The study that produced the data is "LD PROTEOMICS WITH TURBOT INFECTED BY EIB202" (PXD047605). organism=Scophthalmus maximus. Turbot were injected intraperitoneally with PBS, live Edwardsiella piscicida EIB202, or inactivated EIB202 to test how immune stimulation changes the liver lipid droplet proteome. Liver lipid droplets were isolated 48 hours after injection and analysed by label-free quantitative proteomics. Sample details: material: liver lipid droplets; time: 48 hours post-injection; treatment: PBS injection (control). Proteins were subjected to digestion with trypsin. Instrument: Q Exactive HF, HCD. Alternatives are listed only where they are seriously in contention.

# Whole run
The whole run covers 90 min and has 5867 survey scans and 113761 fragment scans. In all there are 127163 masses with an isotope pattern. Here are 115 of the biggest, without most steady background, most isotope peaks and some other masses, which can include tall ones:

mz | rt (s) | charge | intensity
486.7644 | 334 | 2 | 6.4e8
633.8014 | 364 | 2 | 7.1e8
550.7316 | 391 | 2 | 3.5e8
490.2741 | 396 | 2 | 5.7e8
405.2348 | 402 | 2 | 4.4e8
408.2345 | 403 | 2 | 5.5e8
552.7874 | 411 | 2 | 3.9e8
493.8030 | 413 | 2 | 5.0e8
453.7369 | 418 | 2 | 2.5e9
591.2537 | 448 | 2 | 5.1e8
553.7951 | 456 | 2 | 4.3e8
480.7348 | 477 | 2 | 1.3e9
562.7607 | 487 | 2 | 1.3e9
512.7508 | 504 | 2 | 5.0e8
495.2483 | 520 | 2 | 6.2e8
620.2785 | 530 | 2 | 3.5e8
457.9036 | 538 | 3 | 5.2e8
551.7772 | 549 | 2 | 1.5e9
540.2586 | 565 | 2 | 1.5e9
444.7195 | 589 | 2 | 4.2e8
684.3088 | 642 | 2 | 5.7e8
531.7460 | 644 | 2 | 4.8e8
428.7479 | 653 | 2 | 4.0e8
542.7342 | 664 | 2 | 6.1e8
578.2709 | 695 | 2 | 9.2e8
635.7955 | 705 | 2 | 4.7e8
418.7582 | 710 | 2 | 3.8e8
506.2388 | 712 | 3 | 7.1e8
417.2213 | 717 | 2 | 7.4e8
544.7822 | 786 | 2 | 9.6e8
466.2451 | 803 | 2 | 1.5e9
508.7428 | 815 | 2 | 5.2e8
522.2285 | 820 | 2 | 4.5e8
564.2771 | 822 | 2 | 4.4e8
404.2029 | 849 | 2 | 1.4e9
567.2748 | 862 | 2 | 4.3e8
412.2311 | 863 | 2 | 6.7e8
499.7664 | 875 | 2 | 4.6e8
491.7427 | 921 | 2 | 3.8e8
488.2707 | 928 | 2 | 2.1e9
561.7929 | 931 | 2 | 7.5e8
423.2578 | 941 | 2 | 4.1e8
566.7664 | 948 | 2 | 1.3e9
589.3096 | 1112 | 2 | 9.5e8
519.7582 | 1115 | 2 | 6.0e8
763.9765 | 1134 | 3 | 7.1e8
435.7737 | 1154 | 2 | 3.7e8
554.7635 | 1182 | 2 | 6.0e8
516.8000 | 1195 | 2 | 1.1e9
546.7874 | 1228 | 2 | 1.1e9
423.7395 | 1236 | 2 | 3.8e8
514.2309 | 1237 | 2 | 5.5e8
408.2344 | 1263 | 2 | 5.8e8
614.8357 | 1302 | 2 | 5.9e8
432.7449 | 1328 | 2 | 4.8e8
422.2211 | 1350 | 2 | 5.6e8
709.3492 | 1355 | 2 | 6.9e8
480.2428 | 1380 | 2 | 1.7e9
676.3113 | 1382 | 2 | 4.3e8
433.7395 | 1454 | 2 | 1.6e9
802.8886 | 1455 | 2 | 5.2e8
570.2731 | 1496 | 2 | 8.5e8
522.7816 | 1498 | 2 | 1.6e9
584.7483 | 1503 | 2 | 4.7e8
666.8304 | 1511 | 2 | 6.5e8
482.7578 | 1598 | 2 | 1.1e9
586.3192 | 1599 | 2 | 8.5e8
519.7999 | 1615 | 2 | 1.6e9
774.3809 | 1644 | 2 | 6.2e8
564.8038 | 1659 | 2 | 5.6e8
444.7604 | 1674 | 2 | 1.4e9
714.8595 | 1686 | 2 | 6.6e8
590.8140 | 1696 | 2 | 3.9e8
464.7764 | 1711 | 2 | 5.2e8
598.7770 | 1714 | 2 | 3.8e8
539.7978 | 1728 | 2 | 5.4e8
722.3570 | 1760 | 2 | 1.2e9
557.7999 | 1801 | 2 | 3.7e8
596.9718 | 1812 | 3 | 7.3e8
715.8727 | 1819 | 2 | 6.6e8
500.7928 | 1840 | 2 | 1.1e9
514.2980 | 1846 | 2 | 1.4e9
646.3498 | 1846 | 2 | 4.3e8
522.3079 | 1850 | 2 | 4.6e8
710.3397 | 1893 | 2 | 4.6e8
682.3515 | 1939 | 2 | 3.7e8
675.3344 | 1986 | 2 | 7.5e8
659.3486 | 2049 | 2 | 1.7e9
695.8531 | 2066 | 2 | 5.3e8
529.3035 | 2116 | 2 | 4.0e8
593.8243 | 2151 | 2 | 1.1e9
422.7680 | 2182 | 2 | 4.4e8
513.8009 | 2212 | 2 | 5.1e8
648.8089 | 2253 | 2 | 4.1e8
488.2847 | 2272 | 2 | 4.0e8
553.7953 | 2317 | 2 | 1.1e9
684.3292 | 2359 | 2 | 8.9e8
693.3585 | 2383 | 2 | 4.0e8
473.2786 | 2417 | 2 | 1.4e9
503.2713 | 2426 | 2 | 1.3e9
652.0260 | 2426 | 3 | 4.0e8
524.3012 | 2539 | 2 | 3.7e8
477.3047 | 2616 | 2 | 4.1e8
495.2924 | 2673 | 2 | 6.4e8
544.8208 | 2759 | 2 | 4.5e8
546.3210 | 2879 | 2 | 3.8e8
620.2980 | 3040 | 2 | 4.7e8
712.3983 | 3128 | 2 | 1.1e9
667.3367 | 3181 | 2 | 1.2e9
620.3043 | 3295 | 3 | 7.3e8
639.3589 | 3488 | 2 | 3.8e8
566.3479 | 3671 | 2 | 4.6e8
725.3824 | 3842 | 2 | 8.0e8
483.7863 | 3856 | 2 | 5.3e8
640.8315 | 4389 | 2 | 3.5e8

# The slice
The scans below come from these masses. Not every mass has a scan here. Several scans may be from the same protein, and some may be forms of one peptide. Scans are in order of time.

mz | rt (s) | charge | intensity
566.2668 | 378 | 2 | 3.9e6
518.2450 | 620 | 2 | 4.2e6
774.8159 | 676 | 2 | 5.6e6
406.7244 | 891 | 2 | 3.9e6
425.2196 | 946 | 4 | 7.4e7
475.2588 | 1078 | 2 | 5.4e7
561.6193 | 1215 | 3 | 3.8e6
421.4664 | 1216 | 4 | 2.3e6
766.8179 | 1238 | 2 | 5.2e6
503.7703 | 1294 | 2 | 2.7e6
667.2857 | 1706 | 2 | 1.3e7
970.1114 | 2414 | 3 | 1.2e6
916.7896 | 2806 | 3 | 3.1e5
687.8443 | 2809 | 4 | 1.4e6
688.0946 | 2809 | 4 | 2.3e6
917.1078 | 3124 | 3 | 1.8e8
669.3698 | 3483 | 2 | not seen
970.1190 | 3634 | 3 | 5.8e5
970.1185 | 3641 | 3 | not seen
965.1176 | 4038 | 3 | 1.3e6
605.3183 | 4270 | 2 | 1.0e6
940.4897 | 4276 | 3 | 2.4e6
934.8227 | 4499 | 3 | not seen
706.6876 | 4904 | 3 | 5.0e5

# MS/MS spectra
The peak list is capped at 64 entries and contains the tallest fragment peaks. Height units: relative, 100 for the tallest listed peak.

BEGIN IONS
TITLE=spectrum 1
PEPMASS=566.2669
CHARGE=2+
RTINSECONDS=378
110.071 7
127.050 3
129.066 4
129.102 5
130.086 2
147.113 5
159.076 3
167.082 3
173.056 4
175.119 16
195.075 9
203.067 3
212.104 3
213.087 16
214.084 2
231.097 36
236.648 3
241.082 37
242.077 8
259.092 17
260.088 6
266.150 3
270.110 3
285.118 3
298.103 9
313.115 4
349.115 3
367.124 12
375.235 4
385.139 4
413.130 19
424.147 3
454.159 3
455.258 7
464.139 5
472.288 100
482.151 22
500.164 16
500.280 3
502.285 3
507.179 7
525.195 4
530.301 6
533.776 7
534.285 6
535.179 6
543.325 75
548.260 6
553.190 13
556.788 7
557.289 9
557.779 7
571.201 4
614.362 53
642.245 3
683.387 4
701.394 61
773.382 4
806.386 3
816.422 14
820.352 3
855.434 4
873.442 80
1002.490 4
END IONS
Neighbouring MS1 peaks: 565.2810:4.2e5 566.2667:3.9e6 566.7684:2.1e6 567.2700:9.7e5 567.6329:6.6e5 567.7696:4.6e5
Shortlist:
#1 EEGDSAAPTVR [0.99]
Protein: Ubiquitin carboxyl-terminal hydrolase (usp5, A0A8D3BVW5)
Marked peaks: 159.08 int. SA, 173.06 int. GD, 175.12 y1, 203.07 int. DS, 231.10 a2, 241.08 b2-H2O, 242.08 int. GDS-H2O, 259.09 b2, 260.09 int. GDS, 298.10 b3-H2O, 375.24 y3, 413.13 b4-H2O, 455.26 y4-NH3, 472.29 y4, 500.16 b5-H2O, 543.33 y5, 571.20 b6-H2O, 614.36 y6, 683.39 y7-H2O, 701.39 y7, 816.42 y8, 855.43 y9-H2O, 873.44 y9, 1002.49 y10

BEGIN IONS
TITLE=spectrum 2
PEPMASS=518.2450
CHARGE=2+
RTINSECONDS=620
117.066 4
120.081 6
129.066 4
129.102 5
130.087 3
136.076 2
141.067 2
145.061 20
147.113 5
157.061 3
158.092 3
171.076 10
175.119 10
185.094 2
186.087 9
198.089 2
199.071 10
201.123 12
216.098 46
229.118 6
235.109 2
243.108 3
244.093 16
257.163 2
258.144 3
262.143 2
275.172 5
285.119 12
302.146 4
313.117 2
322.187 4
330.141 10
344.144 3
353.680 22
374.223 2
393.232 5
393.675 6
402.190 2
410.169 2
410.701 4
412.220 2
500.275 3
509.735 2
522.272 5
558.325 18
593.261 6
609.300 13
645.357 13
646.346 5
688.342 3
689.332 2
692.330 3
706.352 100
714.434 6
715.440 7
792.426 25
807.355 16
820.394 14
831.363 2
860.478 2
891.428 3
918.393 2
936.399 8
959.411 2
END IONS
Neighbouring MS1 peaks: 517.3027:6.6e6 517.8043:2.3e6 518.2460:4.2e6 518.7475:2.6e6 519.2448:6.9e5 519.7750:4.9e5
Shortlist:
#1 SGANPSEAFR [0.99]
Protein: Ubiquitin carboxyl-terminal hydrolase (usp5, A0A8D3BVW5)
Marked peaks: 117.07 a2, 120.08 immonium F, 129.07 int. GA, 145.06 b2, 158.09 y1-NH3, 175.12 y1, 185.09 int. PS, 186.09 int. AN, 198.09 b3-H2O, 216.10 b3, 243.11 int. GAN, 302.15 a4, 313.12 b4-NH3, 322.19 y2, 330.14 b4, 353.68 y6^2, 402.19 y7-NH3^2, 410.17 b5-NH3, 410.70 y7^2, 509.74 precursor-NH3^2, 522.27 y4, 609.30 y5, 688.34 y6-H2O, 689.33 y6-NH3, 706.35 y6, 820.39 y7, 891.43 y8
Probably co-isolated: VEDVAEMDK/2 at m/z 518.24, with 147.11 y1, 229.12 b2, 344.14 b3, 593.26 y5, 692.33 y6, 807.36 y7, 936.40 y8

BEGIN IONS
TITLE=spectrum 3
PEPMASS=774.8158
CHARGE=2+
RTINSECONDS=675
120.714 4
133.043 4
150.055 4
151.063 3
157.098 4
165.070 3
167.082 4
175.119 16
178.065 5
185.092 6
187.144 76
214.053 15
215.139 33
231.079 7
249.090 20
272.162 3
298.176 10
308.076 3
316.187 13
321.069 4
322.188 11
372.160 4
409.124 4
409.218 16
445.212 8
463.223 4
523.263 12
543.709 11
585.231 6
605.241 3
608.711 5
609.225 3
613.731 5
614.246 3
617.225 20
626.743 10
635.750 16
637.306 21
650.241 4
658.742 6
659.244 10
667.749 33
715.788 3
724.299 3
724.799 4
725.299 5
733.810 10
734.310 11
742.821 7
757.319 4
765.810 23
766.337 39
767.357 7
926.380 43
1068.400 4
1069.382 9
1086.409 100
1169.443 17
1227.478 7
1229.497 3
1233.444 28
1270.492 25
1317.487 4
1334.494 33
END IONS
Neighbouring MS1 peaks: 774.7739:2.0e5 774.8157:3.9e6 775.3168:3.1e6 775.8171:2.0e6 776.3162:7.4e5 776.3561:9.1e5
Shortlist:
#1 TLTM[+15.9949]C[+57.0215]C[+57.0215]ENNSFR [0.99]
Protein: Putative kinase suppressor of Ras 1-like (SMAX5B_008393, A0A2U9B3D4)
Marked peaks: 133.04 immonium C(cam), 175.12 y1, 187.14 a2, 215.14 b2, 231.08 int. TM[+15.9949]-H2O, 249.09 int. TM[+15.9949], 298.18 b3-H2O, 308.08 int. M[+15.9949]C[+57.0215], 316.19 b3, 321.07 int. C[+57.0215]C[+57.0215], 322.19 y2, 409.12 int. TM[+15.9949]C[+57.0215], 409.22 y3, 445.21 b4-H2O, 463.22 b4, 523.26 y4, 543.71 y8^2, 585.23 y9-CH4SO^2, 605.24 b5-H2O, 608.71 y9-NH3^2, 617.23 y9^2, 635.75 y10-CH4SO^2, 637.31 y5, 658.74 y10-H2O^2, 659.24 y10-H2O^2 iso1, 667.75 y10^2, 724.30 y11^2, 724.80 y11^2 iso1, 725.30 y11^2 iso2, 742.82 precursor-CH4SO^2, 765.81 precursor-H2O^2, 926.38 y7, 1068.40 y8-H2O, 1069.38 y8-NH3, 1086.41 y8, 1169.44 y9-CH4SO, 1233.44 y9, 1270.49 y10-CH4SO, 1334.49 y10

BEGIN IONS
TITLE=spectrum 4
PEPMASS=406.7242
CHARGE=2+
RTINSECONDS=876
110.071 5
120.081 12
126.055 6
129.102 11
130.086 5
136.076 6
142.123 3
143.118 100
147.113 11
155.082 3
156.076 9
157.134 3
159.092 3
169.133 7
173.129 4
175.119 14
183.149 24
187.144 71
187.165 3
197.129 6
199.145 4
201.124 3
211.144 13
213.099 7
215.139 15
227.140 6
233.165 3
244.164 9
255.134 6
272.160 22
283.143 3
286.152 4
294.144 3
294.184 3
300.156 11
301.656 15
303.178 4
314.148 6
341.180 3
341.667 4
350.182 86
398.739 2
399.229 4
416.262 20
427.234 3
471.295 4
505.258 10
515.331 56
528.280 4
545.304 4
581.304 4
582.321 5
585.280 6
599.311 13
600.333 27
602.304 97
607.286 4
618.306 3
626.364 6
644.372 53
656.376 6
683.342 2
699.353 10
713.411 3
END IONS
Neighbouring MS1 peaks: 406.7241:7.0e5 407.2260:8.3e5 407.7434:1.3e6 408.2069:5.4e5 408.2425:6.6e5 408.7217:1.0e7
Shortlist:
#1 IPPSGWR [0.80]
Protein: Ubiquitin carboxyl-terminal hydrolase (usp5, A0A8D3BVW5), if the peptide is right
Marked peaks: 159.09 immonium W, 175.12 y1, 183.15 a2, 211.14 b2, 301.66 y5^2, 341.18 y6-H2O^2, 341.67 y6-NH3^2, 350.18 y6^2, 585.28 y5-NH3, 602.30 y5, 699.35 y6

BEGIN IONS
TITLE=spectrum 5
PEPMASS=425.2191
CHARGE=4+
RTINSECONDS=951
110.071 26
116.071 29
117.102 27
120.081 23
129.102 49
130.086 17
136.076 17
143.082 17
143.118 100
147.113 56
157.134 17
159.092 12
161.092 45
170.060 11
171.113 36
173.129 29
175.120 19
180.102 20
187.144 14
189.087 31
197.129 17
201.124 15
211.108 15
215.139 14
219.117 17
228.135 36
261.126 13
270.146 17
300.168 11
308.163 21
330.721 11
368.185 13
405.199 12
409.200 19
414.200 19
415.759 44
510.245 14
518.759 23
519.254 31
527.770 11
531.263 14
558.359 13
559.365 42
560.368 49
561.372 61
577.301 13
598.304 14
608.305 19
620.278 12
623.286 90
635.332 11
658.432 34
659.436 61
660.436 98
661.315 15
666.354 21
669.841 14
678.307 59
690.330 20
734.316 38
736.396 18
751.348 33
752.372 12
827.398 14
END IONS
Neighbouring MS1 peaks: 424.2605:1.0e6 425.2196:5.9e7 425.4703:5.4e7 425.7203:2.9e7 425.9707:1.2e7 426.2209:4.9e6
Shortlist:
#1 IM[+15.9949]VNGIQVHTYNHR [0.80]
Protein: Putative kinase suppressor of Ras 1-like (SMAX5B_008393, A0A2U9B3D4), if the peptide is right
Marked peaks: 110.07 immonium H, 136.08 immonium Y, 175.12 y1, 197.13 b2-CH4SO, 261.13 b2, 405.20 y6-H2O^2, 409.20 y3-NH3, 414.20 y6^2, 518.76 y8-H2O^2, 519.25 y8-NH3^2, 527.77 y8^2, 531.26 b5, 661.32 y11-NH3^2, 669.84 y11^2, 690.33 y5, 827.40 y6

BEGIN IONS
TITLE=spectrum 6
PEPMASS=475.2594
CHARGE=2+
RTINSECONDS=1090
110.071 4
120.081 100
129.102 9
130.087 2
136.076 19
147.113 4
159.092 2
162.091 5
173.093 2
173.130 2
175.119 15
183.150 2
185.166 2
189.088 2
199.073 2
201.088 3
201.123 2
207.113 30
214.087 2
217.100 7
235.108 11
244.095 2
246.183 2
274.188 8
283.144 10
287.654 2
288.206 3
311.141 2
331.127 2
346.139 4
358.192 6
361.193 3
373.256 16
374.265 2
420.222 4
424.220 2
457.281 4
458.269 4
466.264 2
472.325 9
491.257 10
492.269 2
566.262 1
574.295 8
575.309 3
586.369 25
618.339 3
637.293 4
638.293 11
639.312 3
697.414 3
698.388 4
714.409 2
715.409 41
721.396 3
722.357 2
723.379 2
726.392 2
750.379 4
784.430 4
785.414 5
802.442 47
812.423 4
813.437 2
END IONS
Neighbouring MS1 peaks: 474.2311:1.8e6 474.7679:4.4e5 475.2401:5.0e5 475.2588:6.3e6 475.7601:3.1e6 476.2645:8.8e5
Shortlist:
#1 FSENVVVR [0.99]
Protein: Putative kinase suppressor of Ras 1-like (SMAX5B_008393, A0A2U9B3D4)
Marked peaks: 120.08 immonium F, 175.12 y1, 207.11 a2, 217.10 b2-H2O, 235.11 b2, 244.10 int. EN, 274.19 y2, 331.13 int. SEN, 346.14 b3-H2O, 373.26 y3, 472.33 y4, 586.37 y5, 698.39 y6-NH3, 715.41 y6, 784.43 y7-H2O, 785.41 y7-NH3, 802.44 y7

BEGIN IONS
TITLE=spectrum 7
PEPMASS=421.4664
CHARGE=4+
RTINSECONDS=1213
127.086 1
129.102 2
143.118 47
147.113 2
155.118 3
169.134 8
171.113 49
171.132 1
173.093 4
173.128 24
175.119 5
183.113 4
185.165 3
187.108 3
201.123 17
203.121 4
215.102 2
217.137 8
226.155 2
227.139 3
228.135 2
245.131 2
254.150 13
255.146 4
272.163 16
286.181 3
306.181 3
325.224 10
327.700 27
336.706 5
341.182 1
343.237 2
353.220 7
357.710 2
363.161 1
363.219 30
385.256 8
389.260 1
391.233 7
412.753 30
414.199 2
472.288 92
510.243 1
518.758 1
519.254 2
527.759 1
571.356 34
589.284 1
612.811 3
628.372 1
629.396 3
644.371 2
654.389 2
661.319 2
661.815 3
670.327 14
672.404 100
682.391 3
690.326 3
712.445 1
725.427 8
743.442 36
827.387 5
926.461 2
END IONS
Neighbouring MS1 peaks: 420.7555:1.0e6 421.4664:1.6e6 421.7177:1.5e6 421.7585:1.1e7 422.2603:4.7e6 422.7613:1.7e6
Shortlist:
#1 IMVN[+0.9840]GIQVHTYNHR [0.85]
Protein: Putative kinase suppressor of Ras 1-like (SMAX5B_008393, A0A2U9B3D4)
Marked peaks: 175.12 y1, 217.14 a2, 245.13 b2, 414.20 y6^2, 518.76 y8-H2O^2, 519.25 y8-NH3^2, 527.76 y8^2, 589.28 y4, 612.81 y10^2, 661.32 y11-H2O^2, 661.82 y11-NH3^2, 670.33 y11^2, 690.33 y5, 827.39 y6, 926.46 y7

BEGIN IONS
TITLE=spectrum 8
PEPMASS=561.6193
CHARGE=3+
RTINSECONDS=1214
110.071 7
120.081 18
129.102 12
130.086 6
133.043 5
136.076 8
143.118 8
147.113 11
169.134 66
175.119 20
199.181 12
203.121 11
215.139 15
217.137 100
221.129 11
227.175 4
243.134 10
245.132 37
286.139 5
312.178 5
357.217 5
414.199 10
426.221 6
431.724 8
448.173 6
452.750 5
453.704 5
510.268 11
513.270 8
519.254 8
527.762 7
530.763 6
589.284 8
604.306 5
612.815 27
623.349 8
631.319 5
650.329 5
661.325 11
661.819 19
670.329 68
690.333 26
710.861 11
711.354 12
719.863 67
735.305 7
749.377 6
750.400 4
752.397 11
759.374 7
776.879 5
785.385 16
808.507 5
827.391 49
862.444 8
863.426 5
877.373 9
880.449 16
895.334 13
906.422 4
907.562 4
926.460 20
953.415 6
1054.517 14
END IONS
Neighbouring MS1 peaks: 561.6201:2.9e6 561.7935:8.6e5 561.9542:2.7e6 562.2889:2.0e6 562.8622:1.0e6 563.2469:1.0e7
The same neutral mass as scan 7, in a different charge state and at about the same time. Recurring here: scan 7's y4, y5, y6, y6^2, y7, y8^2, y10^2 and y11^2.
Shortlist:
#1 IMVN[+0.9840]GIQVHTYNHR [0.99]
Protein: Putative kinase suppressor of Ras 1-like (SMAX5B_008393, A0A2U9B3D4)
Marked peaks: 110.07 immonium H, 136.08 immonium Y, 175.12 y1, 217.14 a2, 245.13 b2, 286.14 int. N[+0.9840]GI, 312.18 y2, 414.20 y6^2, 426.22 y3, 519.25 y8-NH3^2, 527.76 y8^2, 589.28 y4, 604.31 y10-NH3^2, 612.82 y10^2, 661.33 y11-H2O^2, 661.82 y11-NH3^2, 670.33 y11^2, 690.33 y5, 710.86 y12-H2O^2, 711.35 y12-NH3^2, 719.86 y12^2, 785.39 y13^2, 827.39 y6, 926.46 y7, 1054.52 y8

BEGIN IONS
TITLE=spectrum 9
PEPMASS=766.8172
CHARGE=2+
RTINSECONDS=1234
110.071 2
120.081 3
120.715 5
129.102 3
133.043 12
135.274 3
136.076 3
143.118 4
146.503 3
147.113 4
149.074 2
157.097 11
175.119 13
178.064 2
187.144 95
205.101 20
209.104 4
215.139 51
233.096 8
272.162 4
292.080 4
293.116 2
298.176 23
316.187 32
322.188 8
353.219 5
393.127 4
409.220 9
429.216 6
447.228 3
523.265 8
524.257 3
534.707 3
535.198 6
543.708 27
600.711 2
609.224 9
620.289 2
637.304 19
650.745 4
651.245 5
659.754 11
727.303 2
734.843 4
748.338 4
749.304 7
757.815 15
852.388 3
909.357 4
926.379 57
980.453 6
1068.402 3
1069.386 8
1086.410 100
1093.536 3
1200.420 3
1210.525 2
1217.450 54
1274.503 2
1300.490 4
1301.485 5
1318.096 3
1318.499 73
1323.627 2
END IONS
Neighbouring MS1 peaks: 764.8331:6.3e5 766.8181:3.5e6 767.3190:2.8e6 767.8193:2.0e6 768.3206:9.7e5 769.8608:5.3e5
Against scan 3, the neutral mass is about 16.00 Da lighter. The peaks in common include that scan's y1, y2, y3, y4, y5, y7, y8 and y8^2. Shifted by that mass, divided by the ion's charge: that scan's b4 to 447.23, y9 to 1217.45, y9^2 to 609.22, y10 to 1318.50, y10^2 to 659.75.
Shortlist:
#1 TLTMC[+57.0215]C[+57.0215]ENNSFR [0.99]
Protein: Putative kinase suppressor of Ras 1-like (SMAX5B_008393, A0A2U9B3D4)
Marked peaks: 120.08 immonium F, 133.04 immonium C(cam), 175.12 y1, 187.14 a2, 205.10 int. TM-CO, 215.14 b2, 233.10 int. TM, 292.08 int. MC[+57.0215], 298.18 b3-H2O, 316.19 b3, 322.19 y2, 393.13 int. TMC[+57.0215], 409.22 y3, 429.22 b4-H2O, 447.23 b4, 523.27 y4, 534.71 y8-H2O^2, 535.20 y8-NH3^2, 543.71 y8^2, 600.71 y9-NH3^2, 609.22 y9^2, 637.30 y5, 650.75 y10-H2O^2, 651.25 y10-NH3^2, 659.75 y10^2, 748.34 y6-H2O, 757.82 precursor-H2O^2, 909.36 y7-NH3, 926.38 y7, 1068.40 y8-H2O, 1069.39 y8-NH3, 1086.41 y8, 1200.42 y9-NH3, 1217.45 y9, 1300.49 y10-H2O, 1301.49 y10-H2O iso1, 1318.50 y10

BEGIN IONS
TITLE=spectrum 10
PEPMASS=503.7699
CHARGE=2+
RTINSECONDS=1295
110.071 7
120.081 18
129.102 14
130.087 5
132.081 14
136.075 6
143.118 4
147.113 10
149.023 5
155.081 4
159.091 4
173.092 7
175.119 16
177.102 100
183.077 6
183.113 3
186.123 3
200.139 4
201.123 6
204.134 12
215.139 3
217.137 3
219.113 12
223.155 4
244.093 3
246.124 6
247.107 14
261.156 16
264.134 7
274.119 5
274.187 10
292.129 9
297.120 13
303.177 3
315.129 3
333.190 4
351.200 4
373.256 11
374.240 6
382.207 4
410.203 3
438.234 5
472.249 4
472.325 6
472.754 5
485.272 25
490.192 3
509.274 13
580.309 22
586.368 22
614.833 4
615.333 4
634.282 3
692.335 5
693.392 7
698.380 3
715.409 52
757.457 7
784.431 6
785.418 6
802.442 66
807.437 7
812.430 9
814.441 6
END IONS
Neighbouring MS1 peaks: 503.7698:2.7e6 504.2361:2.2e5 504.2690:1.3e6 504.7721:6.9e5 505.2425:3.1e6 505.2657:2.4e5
Relative to scan 6, the neutral mass is about 57.02 Da heavier. Recurring here: scan 6's y1, y2, y3, y4, y5, y6 and y7. Moved by the same mass: scan 6's b2 to 292.13.
Shortlist:
#1 [+57.0215]-FSENVVVR [0.85]
Protein: Putative kinase suppressor of Ras 1-like (SMAX5B_008393, A0A2U9B3D4)
Marked peaks: 120.08 immonium F, 175.12 y1, 177.10 a1, 244.09 int. EN, 264.13 a2, 274.12 b2-H2O, 274.19 y2, 292.13 b2, 373.26 y3, 472.33 y4, 586.37 y5, 634.28 b5, 698.38 y6-NH3, 715.41 y6, 784.43 y7-H2O, 785.42 y7-NH3, 802.44 y7

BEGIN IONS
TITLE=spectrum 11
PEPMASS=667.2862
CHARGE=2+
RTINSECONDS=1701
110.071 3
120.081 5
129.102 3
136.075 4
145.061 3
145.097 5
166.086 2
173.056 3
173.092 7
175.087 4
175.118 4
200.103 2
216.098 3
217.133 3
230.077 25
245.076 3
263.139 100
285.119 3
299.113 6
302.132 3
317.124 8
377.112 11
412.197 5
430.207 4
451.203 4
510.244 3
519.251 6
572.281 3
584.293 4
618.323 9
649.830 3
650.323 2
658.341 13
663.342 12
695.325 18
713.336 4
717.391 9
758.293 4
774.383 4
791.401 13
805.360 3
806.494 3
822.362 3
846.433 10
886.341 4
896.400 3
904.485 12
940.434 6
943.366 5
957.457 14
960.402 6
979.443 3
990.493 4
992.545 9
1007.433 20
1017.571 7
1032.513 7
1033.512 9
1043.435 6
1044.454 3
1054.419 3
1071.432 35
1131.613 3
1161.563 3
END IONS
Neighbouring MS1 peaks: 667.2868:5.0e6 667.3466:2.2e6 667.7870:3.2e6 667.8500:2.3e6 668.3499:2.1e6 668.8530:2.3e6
Shortlist:
#1 DGGM[+15.9949]PFHQGQPF [0.99]
Protein: Putative kinase suppressor of Ras 1-like (SMAX5B_008393, A0A2U9B3D4)
Marked peaks: 110.07 immonium H, 120.08 immonium F, 145.06 a2, 166.09 y1, 173.06 b2, 230.08 b3, 263.14 y2, 377.11 b4, 430.21 y4-H2O, 451.20 int. HQGQ, 510.24 int. PFHQ, 695.33 int. PFHQGQ, 713.34 y6, 758.29 b7, 940.43 y8-NH3, 943.37 b9, 957.46 y8, 1007.43 b10-CH4SO, 1043.44 a10, 1071.43 b10

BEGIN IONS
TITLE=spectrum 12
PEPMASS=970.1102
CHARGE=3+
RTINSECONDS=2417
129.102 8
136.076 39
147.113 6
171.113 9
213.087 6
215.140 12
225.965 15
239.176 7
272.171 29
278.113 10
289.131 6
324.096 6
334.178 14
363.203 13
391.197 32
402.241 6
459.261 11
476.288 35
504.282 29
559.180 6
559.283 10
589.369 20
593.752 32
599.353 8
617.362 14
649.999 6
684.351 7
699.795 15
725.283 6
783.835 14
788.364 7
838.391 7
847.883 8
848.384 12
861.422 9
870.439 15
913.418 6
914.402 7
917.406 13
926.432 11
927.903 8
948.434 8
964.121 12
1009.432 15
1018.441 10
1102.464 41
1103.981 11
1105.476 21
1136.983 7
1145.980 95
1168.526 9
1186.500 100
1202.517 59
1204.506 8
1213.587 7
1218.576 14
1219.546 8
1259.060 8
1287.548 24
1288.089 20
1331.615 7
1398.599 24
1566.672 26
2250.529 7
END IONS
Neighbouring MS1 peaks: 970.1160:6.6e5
Shortlist:
#1 LGYGLLSGEYC[+57.0215]KPAPDPGDENDASEPR as its M+1 isotope [0.99]
Protein: Ubiquitin carboxyl-terminal hydrolase (usp5, A0A8D3BVW5)
Marked peaks: 136.08 immonium Y, 171.11 b2, 213.09 int. PD, 272.17 y2, 278.11 int. GYG, 289.13 int. C[+57.0215]K, 334.18 b3, 363.20 a4, 391.20 b4, 476.29 a5, 504.28 b5, 559.28 y5, 589.37 a6, 593.75 y11^2, 599.35 b6-H2O, 617.36 b6, 699.80 y13^2, 783.84 y15^2, 788.36 y7, 847.88 y16^2, 848.38 y16^2 iso1, 861.42 b16^2, 917.41 y8, 927.90 y17^2, 1009.43 y18^2, 1102.46 y20^2, 1136.98 y21-H2O^2, 1145.98 y21^2, 1186.50 y11, 1202.52 y22^2, 1259.06 y23^2, 1398.60 y13, 1566.67 y15

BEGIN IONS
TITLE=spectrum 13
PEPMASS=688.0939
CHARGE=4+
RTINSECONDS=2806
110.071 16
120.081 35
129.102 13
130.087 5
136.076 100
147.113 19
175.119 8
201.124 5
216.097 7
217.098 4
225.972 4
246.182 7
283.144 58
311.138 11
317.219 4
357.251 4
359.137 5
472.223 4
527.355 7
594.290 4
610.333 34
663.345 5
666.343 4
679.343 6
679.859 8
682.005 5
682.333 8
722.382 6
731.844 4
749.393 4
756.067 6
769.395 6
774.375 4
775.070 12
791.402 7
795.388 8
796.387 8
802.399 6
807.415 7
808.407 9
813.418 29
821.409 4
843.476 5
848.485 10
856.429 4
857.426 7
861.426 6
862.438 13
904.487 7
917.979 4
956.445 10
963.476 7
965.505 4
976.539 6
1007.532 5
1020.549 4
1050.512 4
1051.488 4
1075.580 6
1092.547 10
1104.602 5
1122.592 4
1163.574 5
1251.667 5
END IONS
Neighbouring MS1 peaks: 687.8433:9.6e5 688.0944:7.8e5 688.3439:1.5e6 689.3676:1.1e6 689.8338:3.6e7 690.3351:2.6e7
Shortlist:
#1 YFDGTGGNNHALLHFQQTGYPLAVK as its M+1 isotope [0.90]
Protein: Ubiquitin carboxyl-terminal hydrolase (usp5, A0A8D3BVW5)
Marked peaks: 110.07 immonium H, 120.08 immonium F, 129.10 y1-H2O, 130.09 y1-NH3, 136.08 immonium Y, 147.11 y1, 216.10 int. GTG, 246.18 y2, 283.14 a2, 311.14 b2, 317.22 y3, 527.36 y5, 722.38 y20^3, 756.07 y21^3, 775.07 y22^3, 813.42 y23^3, 843.48 y15^2, 848.49 y8, 862.44 y24^3, 976.54 y9, 1104.60 y10, 1251.67 y11

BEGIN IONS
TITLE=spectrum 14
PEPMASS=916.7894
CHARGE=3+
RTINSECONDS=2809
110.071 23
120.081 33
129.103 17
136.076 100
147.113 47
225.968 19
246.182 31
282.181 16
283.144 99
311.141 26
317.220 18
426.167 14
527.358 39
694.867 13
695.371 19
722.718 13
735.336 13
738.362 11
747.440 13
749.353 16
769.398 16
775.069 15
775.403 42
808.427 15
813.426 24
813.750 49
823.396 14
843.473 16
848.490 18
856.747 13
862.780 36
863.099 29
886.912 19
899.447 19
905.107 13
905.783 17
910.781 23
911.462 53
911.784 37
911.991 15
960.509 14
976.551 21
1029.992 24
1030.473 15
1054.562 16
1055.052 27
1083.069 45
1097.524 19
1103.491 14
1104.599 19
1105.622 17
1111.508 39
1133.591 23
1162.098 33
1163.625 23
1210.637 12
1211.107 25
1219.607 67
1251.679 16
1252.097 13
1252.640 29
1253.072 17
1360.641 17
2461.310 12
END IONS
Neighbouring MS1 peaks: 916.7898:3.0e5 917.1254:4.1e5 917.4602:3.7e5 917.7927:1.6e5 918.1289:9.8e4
Shortlist:
#1 YFDGTGGNNHALLHFQQTGYPLAVK [0.99]
Protein: Ubiquitin carboxyl-terminal hydrolase (usp5, A0A8D3BVW5)
Marked peaks: 110.07 immonium H, 120.08 immonium F, 129.10 y1-H2O, 136.08 immonium Y, 147.11 y1, 246.18 y2, 282.18 int. PLA, 283.14 a2, 311.14 b2, 317.22 y3, 426.17 b3, 527.36 y5, 694.87 y12^2, 695.37 y12^2 iso1, 747.44 y7, 749.35 b14^2, 775.07 y22^3, 843.47 y15^2, 848.49 y8, 886.91 b16^2, 910.78 precursor-H2O^3, 911.99 y16^2, 960.51 y17-NH3^2, 976.55 y9, 1029.99 b19^2, 1054.56 y19^2, 1083.07 y20^2, 1104.60 y10, 1111.51 b20^2, 1133.59 y21^2, 1162.10 y22^2, 1211.11 y23-NH3^2, 1219.61 y23^2, 1251.68 y11, 1252.10 b23^2, 1360.64 b13

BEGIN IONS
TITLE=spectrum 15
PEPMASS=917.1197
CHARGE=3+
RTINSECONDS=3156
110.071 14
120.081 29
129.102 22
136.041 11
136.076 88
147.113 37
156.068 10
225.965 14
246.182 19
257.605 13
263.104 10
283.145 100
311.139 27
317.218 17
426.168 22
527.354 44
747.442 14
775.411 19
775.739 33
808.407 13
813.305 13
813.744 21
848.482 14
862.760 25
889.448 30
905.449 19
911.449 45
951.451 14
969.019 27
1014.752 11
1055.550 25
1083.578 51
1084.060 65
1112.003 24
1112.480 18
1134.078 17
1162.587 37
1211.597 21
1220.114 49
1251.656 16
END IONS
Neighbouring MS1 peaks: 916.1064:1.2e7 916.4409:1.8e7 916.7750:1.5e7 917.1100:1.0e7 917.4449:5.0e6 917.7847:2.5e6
Compared with scan 14, this peptide measures about 0.99 Da heavier. The peaks in common include scan 14's b3, y1, y2, y3, y5, y7, y8 and y11. Moved by the same mass, divided by the ion's charge: that scan's b20^2 to 1112.00, y20^2 to 1083.58, y21^2 to 1134.08, y22^2 to 1162.59, y23^2 to 1220.11.
Shortlist:
#1 YFDGTGGN[+0.9840]NHALLHFQQTGYPLAVK [0.85]
#2 YFDGTGGNN[+0.9840]HALLHFQQTGYPLAVK [0.10]
Same sequence; the site is what is uncertain.
Protein: Ubiquitin carboxyl-terminal hydrolase (usp5, A0A8D3BVW5)
Marked peaks for the leading candidate: 110.07 immonium H, 120.08 immonium F, 129.10 y1-H2O, 136.08 immonium Y, 147.11 y1, 246.18 y2, 263.10 int. FD, 283.15 a2, 311.14 b2, 317.22 y3, 426.17 b3, 527.35 y5, 747.44 y7, 813.31 b8, 813.74 y23^3, 848.48 y8, 862.76 y24^3, 911.45 precursor-NH3^3, 951.45 b17^2, 969.02 y17^2, 1083.58 y20^2, 1112.00 b20^2, 1134.08 y21^2, 1162.59 y22^2, 1211.60 y23-NH3^2, 1220.11 y23^2, 1251.66 y11

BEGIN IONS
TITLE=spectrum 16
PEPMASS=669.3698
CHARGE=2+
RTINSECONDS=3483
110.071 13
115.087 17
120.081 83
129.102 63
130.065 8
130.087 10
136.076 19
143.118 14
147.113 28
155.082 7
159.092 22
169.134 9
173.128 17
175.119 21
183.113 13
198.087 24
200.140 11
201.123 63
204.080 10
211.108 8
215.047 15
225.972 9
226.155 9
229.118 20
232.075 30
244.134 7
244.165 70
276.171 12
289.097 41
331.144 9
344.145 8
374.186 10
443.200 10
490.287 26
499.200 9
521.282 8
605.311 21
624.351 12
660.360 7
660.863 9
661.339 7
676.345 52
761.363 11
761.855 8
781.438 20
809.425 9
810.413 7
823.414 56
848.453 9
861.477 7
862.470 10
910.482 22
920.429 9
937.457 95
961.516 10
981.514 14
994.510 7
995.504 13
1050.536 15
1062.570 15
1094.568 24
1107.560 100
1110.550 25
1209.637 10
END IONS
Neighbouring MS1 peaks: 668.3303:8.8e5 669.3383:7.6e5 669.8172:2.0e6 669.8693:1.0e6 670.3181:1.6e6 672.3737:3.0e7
Shortlist:
#1 KFTFGLDWVPK [0.85]
Protein: Ubiquitin carboxyl-terminal hydrolase (usp5, A0A8D3BVW5)
Marked peaks: 120.08 immonium F, 129.10 y1-H2O, 130.09 y1-NH3, 147.11 y1, 159.09 immonium W, 226.16 y2-H2O, 244.17 y2, 276.17 b2, 605.31 y10^2, 660.36 precursor-H2O^2, 660.86 precursor-NH3^2, 809.43 b7, 961.52 y8, 995.50 b8, 1062.57 y9, 1094.57 b9, 1209.64 y10

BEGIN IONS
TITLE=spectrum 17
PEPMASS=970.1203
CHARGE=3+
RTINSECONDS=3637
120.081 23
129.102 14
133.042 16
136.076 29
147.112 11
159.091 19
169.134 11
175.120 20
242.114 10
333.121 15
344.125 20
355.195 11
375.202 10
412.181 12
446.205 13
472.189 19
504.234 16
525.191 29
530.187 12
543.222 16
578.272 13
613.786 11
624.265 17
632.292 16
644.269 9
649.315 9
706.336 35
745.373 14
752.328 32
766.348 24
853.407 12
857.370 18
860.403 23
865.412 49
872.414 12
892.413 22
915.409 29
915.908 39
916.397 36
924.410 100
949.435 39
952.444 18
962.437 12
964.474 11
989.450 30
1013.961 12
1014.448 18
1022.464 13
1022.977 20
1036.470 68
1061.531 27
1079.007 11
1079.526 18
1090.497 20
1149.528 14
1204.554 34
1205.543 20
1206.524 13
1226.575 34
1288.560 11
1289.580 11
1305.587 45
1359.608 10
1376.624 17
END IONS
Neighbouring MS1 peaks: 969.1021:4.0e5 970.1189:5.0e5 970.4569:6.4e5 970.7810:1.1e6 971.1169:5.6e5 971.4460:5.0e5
Shortlist:
#1 VDYM[+15.9949]VQLPVPMDQATNTEDLQEAER [0.99]
Protein: Ubiquitin carboxyl-terminal hydrolase (usp5, A0A8D3BVW5)
Marked peaks: 136.08 immonium Y, 175.12 y1, 344.13 int. PMD, 375.20 y3, 504.23 y4, 543.22 int. PMDQA, 624.27 b5, 632.29 y5, 644.27 int. PMDQAT, 745.37 y6, 752.33 b6, 860.40 y7, 865.41 b7, 915.41 y16-H2O^2, 915.91 y16-NH3^2, 924.41 y16^2, 989.45 y8, 1013.96 y18-NH3^2, 1022.46 y18^2, 1061.53 b9, 1079.01 y19^2, 1090.50 y9, 1204.55 y10, 1288.56 y11-NH3, 1305.59 y11, 1359.61 y12-NH3, 1376.62 y12

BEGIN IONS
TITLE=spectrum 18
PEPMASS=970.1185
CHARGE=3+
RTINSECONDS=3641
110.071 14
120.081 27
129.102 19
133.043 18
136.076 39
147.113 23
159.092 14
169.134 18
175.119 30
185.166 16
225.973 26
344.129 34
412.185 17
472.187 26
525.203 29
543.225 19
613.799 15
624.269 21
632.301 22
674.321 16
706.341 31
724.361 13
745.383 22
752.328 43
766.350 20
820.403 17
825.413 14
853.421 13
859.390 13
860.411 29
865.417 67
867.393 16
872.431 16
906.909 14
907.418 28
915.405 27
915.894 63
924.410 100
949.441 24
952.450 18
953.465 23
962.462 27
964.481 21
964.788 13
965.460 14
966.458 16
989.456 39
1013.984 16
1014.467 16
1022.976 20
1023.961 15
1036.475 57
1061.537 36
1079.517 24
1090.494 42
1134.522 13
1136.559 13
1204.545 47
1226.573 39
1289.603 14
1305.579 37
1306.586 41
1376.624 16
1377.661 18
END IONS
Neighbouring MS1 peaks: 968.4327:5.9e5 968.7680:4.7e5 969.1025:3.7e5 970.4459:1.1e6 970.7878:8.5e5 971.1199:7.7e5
Same precursor as scan 17 and at about the same time. The peaks in common include that scan's y6, y7, y8, y9, y10, y11, y12 and y16^2.
Shortlist:
#1 VDYM[+15.9949]VQLPVPMDQATNTEDLQEAER [0.99]
Protein: Ubiquitin carboxyl-terminal hydrolase (usp5, A0A8D3BVW5)
Marked peaks: 136.08 immonium Y, 175.12 y1, 344.13 int. PMD, 472.19 int. PMDQ, 525.20 b4, 543.23 int. PMDQA, 624.27 b5, 632.30 y5, 745.38 y6, 752.33 b6, 860.41 y7, 865.42 b7, 915.41 y16-H2O^2, 915.89 y16-NH3^2, 924.41 y16^2, 962.46 b8, 989.46 y8, 1061.54 b9, 1090.49 y9, 1134.52 y20-NH3^2, 1204.55 y10, 1305.58 y11, 1306.59 y11 iso1, 1376.62 y12

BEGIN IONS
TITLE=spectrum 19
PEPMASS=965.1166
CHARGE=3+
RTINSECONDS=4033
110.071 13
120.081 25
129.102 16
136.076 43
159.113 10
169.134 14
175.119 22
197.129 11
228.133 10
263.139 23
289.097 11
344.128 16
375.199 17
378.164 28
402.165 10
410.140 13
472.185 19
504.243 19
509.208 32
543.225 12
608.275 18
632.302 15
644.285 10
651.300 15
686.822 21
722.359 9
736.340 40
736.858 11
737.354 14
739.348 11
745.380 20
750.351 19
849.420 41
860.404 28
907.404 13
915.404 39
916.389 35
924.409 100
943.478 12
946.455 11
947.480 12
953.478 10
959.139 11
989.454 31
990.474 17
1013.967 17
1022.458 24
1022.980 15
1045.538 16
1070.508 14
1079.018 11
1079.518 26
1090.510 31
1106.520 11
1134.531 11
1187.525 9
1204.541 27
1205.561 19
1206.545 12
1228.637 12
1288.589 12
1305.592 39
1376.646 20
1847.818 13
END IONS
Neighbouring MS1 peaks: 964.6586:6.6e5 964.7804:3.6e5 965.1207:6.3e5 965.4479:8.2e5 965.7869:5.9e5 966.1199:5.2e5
Shortlist:
#1 VDYMVQLPVPMDQATNTEDLQEAER as its M+1 isotope [0.99]
Protein: Ubiquitin carboxyl-terminal hydrolase (usp5, A0A8D3BVW5)
Marked peaks: 136.08 immonium Y, 169.13 int. PV-CO, 175.12 y1, 197.13 int. PV, 228.13 int. VQ, 344.13 int. PMD, 375.20 y3, 378.16 b3, 410.14 int. DYM, 472.19 int. PMDQ, 504.24 y4, 509.21 b4, 543.23 int. PMDQA, 608.28 b5, 632.30 y5, 644.29 y11-H2O^2, 736.34 b6, 745.38 y6, 849.42 b7, 860.40 y7, 915.40 y16-H2O^2, 924.41 y16^2, 946.46 b8, 989.45 y8, 1013.97 y18-NH3^2, 1022.46 y18^2, 1045.54 b9, 1070.51 y19-NH3^2, 1079.02 y19^2, 1079.52 y19^2 iso1, 1090.51 y9, 1134.53 y20-NH3^2, 1187.53 y10-NH3, 1204.54 y10, 1288.59 y11-NH3, 1305.59 y11, 1376.65 y12, 1847.82 y16

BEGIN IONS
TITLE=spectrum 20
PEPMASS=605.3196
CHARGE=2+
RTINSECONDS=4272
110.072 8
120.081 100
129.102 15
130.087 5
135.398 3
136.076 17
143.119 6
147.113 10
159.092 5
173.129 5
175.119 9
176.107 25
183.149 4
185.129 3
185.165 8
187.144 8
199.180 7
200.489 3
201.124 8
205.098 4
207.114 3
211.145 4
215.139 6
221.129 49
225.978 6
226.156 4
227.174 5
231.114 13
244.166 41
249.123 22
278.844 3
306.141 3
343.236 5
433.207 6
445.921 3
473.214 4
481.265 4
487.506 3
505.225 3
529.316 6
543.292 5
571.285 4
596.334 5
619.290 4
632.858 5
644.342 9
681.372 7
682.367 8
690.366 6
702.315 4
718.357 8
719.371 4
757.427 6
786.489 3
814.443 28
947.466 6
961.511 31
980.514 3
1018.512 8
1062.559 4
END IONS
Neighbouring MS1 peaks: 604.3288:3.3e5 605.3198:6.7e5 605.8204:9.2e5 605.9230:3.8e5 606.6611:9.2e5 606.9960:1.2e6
Compared with scan 16, this peptide measures about 128.10 Da lighter. Shared peaks include scan 16's y1, y2, y8 and y9.
Shortlist:
#1 FTFGLDWVPK [0.99]
Protein: Ubiquitin carboxyl-terminal hydrolase (usp5, A0A8D3BVW5)
Marked peaks: 120.08 immonium F, 129.10 y1-H2O, 130.09 y1-NH3, 147.11 y1, 159.09 immonium W, 205.10 int. FG, 221.13 a2, 226.16 y2-H2O, 231.11 b2-H2O, 244.17 y2, 249.12 b2, 343.24 y3, 433.21 int. FGLD, 481.27 y8^2, 529.32 y4, 644.34 y5, 757.43 y6, 814.44 y7, 961.51 y8, 1062.56 y9

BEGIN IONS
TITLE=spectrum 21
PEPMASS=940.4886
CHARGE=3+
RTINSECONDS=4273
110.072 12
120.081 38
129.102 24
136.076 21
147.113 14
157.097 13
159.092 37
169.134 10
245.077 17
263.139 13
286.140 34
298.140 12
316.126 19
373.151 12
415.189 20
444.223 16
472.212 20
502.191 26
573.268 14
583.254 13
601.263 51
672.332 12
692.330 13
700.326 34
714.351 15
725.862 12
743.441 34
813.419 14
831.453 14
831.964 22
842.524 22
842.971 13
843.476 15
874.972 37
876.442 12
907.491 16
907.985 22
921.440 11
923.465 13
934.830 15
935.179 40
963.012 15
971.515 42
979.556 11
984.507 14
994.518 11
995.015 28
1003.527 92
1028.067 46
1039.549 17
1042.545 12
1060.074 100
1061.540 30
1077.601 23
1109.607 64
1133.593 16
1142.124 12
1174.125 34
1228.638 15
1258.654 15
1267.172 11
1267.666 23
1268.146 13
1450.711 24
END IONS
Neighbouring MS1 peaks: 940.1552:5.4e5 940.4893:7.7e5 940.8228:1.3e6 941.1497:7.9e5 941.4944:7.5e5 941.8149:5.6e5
Shortlist:
#1 VGEWEVIQESGTTLRPLFGPGLTGM[+15.9949]K as its M+1 isotope [0.50]
#2 VGEWEVIQESGTTLRPLFGP[+15.9949]GLTGMK as its M+1 isotope [0.35]
Same sequence; the site is what is uncertain.
Protein: Ubiquitin carboxyl-terminal hydrolase (usp5, A0A8D3BVW5)
Marked peaks for the leading candidate: 120.08 immonium F, 129.10 a2, 147.11 y1, 157.10 b2, 159.09 immonium W, 286.14 b3, 373.15 int. GEW, 444.22 a4, 472.21 b4, 502.19 int. GEWE, 573.27 a5, 583.25 b5-H2O, 601.26 b5, 672.33 a6, 700.33 b6, 813.42 b7, 831.45 y16^2, 842.97 y17-CH4SO^2, 843.48 y17-CH4SO^2 iso1, 874.97 y17^2, 923.47 y9, 994.52 y19-H2O^2, 995.02 y19-NH3^2, 1003.53 y19^2, 1028.07 y20-CH4SO^2, 1060.07 y20^2, 1077.60 y21-CH4SO^2, 1109.61 y21^2, 1133.59 y11, 1142.12 y22-CH4SO^2, 1174.13 y22^2, 1258.65 y23-NH3^2, 1267.17 y23^2, 1267.67 y23^2 iso1

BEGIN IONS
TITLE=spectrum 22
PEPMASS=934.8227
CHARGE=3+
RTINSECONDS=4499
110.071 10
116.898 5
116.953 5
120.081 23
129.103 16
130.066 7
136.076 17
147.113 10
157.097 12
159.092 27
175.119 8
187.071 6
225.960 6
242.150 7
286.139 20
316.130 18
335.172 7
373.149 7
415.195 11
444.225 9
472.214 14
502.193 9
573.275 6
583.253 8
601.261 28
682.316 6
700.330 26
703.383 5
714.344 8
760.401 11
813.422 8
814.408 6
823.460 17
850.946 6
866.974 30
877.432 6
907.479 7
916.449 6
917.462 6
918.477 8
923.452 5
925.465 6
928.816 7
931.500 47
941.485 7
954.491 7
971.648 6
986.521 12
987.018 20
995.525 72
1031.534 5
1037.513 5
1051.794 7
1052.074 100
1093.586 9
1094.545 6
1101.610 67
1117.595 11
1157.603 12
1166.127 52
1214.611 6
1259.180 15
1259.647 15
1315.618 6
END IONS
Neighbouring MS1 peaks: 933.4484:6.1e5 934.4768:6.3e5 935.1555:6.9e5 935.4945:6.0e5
Shortlist:
#1 VGEWEVIQESGTTLRPLFGPGLTGMK [0.99]
Protein: Ubiquitin carboxyl-terminal hydrolase (usp5, A0A8D3BVW5)
Marked peaks: 120.08 immonium F, 129.10 a2, 147.11 y1, 157.10 b2, 159.09 immonium W, 187.07 int. GE, 242.15 int. IQ, 286.14 b3, 316.13 int. EW, 335.17 y3, 373.15 int. GEW, 415.20 int. WEV, 444.23 a4, 472.21 b4, 502.19 int. GEWE, 583.25 b5-H2O, 601.26 b5, 682.32 b6-H2O, 700.33 b6, 703.38 y7, 760.40 y8, 813.42 b7, 823.46 y16^2, 866.97 y17^2, 907.48 y9, 923.45 b8-H2O, 928.82 precursor-H2O^3, 931.50 y18^2, 941.49 b8, 986.52 y19-H2O^2, 987.02 y19-NH3^2, 995.53 y19^2, 1052.07 y20^2, 1101.61 y21^2, 1117.60 y11, 1157.60 y22-NH3^2, 1166.13 y22^2, 1259.18 y23^2, 1315.62 b12

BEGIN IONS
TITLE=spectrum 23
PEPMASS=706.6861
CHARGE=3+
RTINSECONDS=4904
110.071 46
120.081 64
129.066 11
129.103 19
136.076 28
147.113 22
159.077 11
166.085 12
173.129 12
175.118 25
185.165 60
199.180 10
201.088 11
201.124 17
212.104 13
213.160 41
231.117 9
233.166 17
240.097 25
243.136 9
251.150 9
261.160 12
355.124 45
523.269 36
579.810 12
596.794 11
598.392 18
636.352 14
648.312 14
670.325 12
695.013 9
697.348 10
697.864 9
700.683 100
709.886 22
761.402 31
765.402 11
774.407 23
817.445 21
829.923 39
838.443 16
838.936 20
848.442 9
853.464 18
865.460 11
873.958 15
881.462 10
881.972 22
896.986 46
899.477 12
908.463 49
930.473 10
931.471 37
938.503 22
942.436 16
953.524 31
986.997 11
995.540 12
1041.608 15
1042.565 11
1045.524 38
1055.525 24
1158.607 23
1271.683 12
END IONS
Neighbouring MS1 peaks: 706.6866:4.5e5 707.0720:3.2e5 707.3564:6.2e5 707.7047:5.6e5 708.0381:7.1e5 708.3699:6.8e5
Shortlist:
#1 QQDAQEFLLHFINMVER [0.99]
Protein: Ubiquitin carboxyl-terminal hydrolase (usp5, A0A8D3BVW5)
Marked peaks: 110.07 immonium H, 120.08 immonium F, 175.12 y1, 231.12 int. MV, 233.17 int. FL-CO, 240.10 b2-NH3, 251.15 int. LH, 261.16 int. FL, 355.12 b3-NH3, 523.27 y8^2, 579.81 y9^2, 596.79 b10-H2O^2, 636.35 y10^2, 648.31 y5, 670.33 b11-H2O^2, 700.68 precursor-H2O^3, 709.89 y11^2, 761.40 y6, 765.40 y12-H2O^2, 774.41 y12^2, 829.92 y13-NH3^2, 838.44 y13^2, 873.96 y14^2, 908.46 y7, 931.47 y15^2, 942.44 b8-H2O, 987.00 y16-NH3^2, 1045.52 y8, 1055.53 b9-H2O, 1158.61 y9, 1271.68 y10

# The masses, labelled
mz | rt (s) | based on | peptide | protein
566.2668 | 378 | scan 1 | EEGDSAAPTVR | usp5
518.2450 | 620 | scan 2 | SGANPSEAFR | usp5
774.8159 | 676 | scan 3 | TLTM[+15.9949]C[+57.0215]C[+57.0215]ENNSFR | Putative kinase suppressor of Ras 1-like (A0A2U9B3D4)
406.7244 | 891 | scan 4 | IPPSGWR (uncertain) | usp5, if the peptide is right
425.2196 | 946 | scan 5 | IM[+15.9949]VNGIQVHTYNHR (uncertain) | Putative kinase suppressor of Ras 1-like (A0A2U9B3D4), if the peptide is right
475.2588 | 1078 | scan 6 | FSENVVVR | Putative kinase suppressor of Ras 1-like (A0A2U9B3D4)
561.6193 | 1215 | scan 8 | IMVN[+0.9840]GIQVHTYNHR | Putative kinase suppressor of Ras 1-like (A0A2U9B3D4)
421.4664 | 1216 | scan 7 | IMVN[+0.9840]GIQVHTYNHR | Putative kinase suppressor of Ras 1-like (A0A2U9B3D4)
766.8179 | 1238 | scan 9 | TLTMC[+57.0215]C[+57.0215]ENNSFR | Putative kinase suppressor of Ras 1-like (A0A2U9B3D4)
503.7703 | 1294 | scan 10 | [+57.0215]-FSENVVVR | Putative kinase suppressor of Ras 1-like (A0A2U9B3D4)
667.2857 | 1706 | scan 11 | DGGM[+15.9949]PFHQGQPF | Putative kinase suppressor of Ras 1-like (A0A2U9B3D4)
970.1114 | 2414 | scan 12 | LGYGLLSGEYC[+57.0215]KPAPDPGDENDASEPR as its M+1 isotope | usp5
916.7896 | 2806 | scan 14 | YFDGTGGNNHALLHFQQTGYPLAVK | usp5
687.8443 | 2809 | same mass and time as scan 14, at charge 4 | YFDGTGGNNHALLHFQQTGYPLAVK | usp5
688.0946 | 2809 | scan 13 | YFDGTGGNNHALLHFQQTGYPLAVK as its M+1 isotope | usp5
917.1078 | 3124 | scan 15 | YFDGTGGN[+0.9840]NHALLHFQQTGYPLAVK (site uncertain) | usp5
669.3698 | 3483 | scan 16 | KFTFGLDWVPK | usp5
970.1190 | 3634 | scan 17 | VDYM[+15.9949]VQLPVPMDQATNTEDLQEAER | usp5
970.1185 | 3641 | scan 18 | VDYM[+15.9949]VQLPVPMDQATNTEDLQEAER | usp5
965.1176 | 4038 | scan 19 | VDYMVQLPVPMDQATNTEDLQEAER as its M+1 isotope | usp5
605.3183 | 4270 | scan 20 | FTFGLDWVPK | usp5
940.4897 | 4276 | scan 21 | VGEWEVIQESGTTLRPLFGPGLTGM[+15.9949]K as its M+1 isotope (site uncertain) | usp5
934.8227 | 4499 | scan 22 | VGEWEVIQESGTTLRPLFGPGLTGMK | usp5
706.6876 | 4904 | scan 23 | QQDAQEFLLHFINMVER | usp5

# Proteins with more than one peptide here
- Scans 1, 2, 12, 13, 14, 15, 16, 17, 18, 19, 20, 21, 22 and 23: 9 peptides of Ubiquitin carboxyl-terminal hydrolase (usp5, A0A8D3BVW5). These scans cover residues 219-243, 300-325, 376-402, 429-445, 449-458, 479-503, 506-516 and 567-577 of its 799 residues. Scan 4 may belong here too.
- Scans 3, 6, 7, 8, 9, 10 and 11: 4 peptides of Putative kinase suppressor of Ras 1-like (SMAX5B_008393, A0A2U9B3D4). These scans cover residues 1019-1026 and 1040-1077 of its 1100 residues. Scan 5 may belong here too.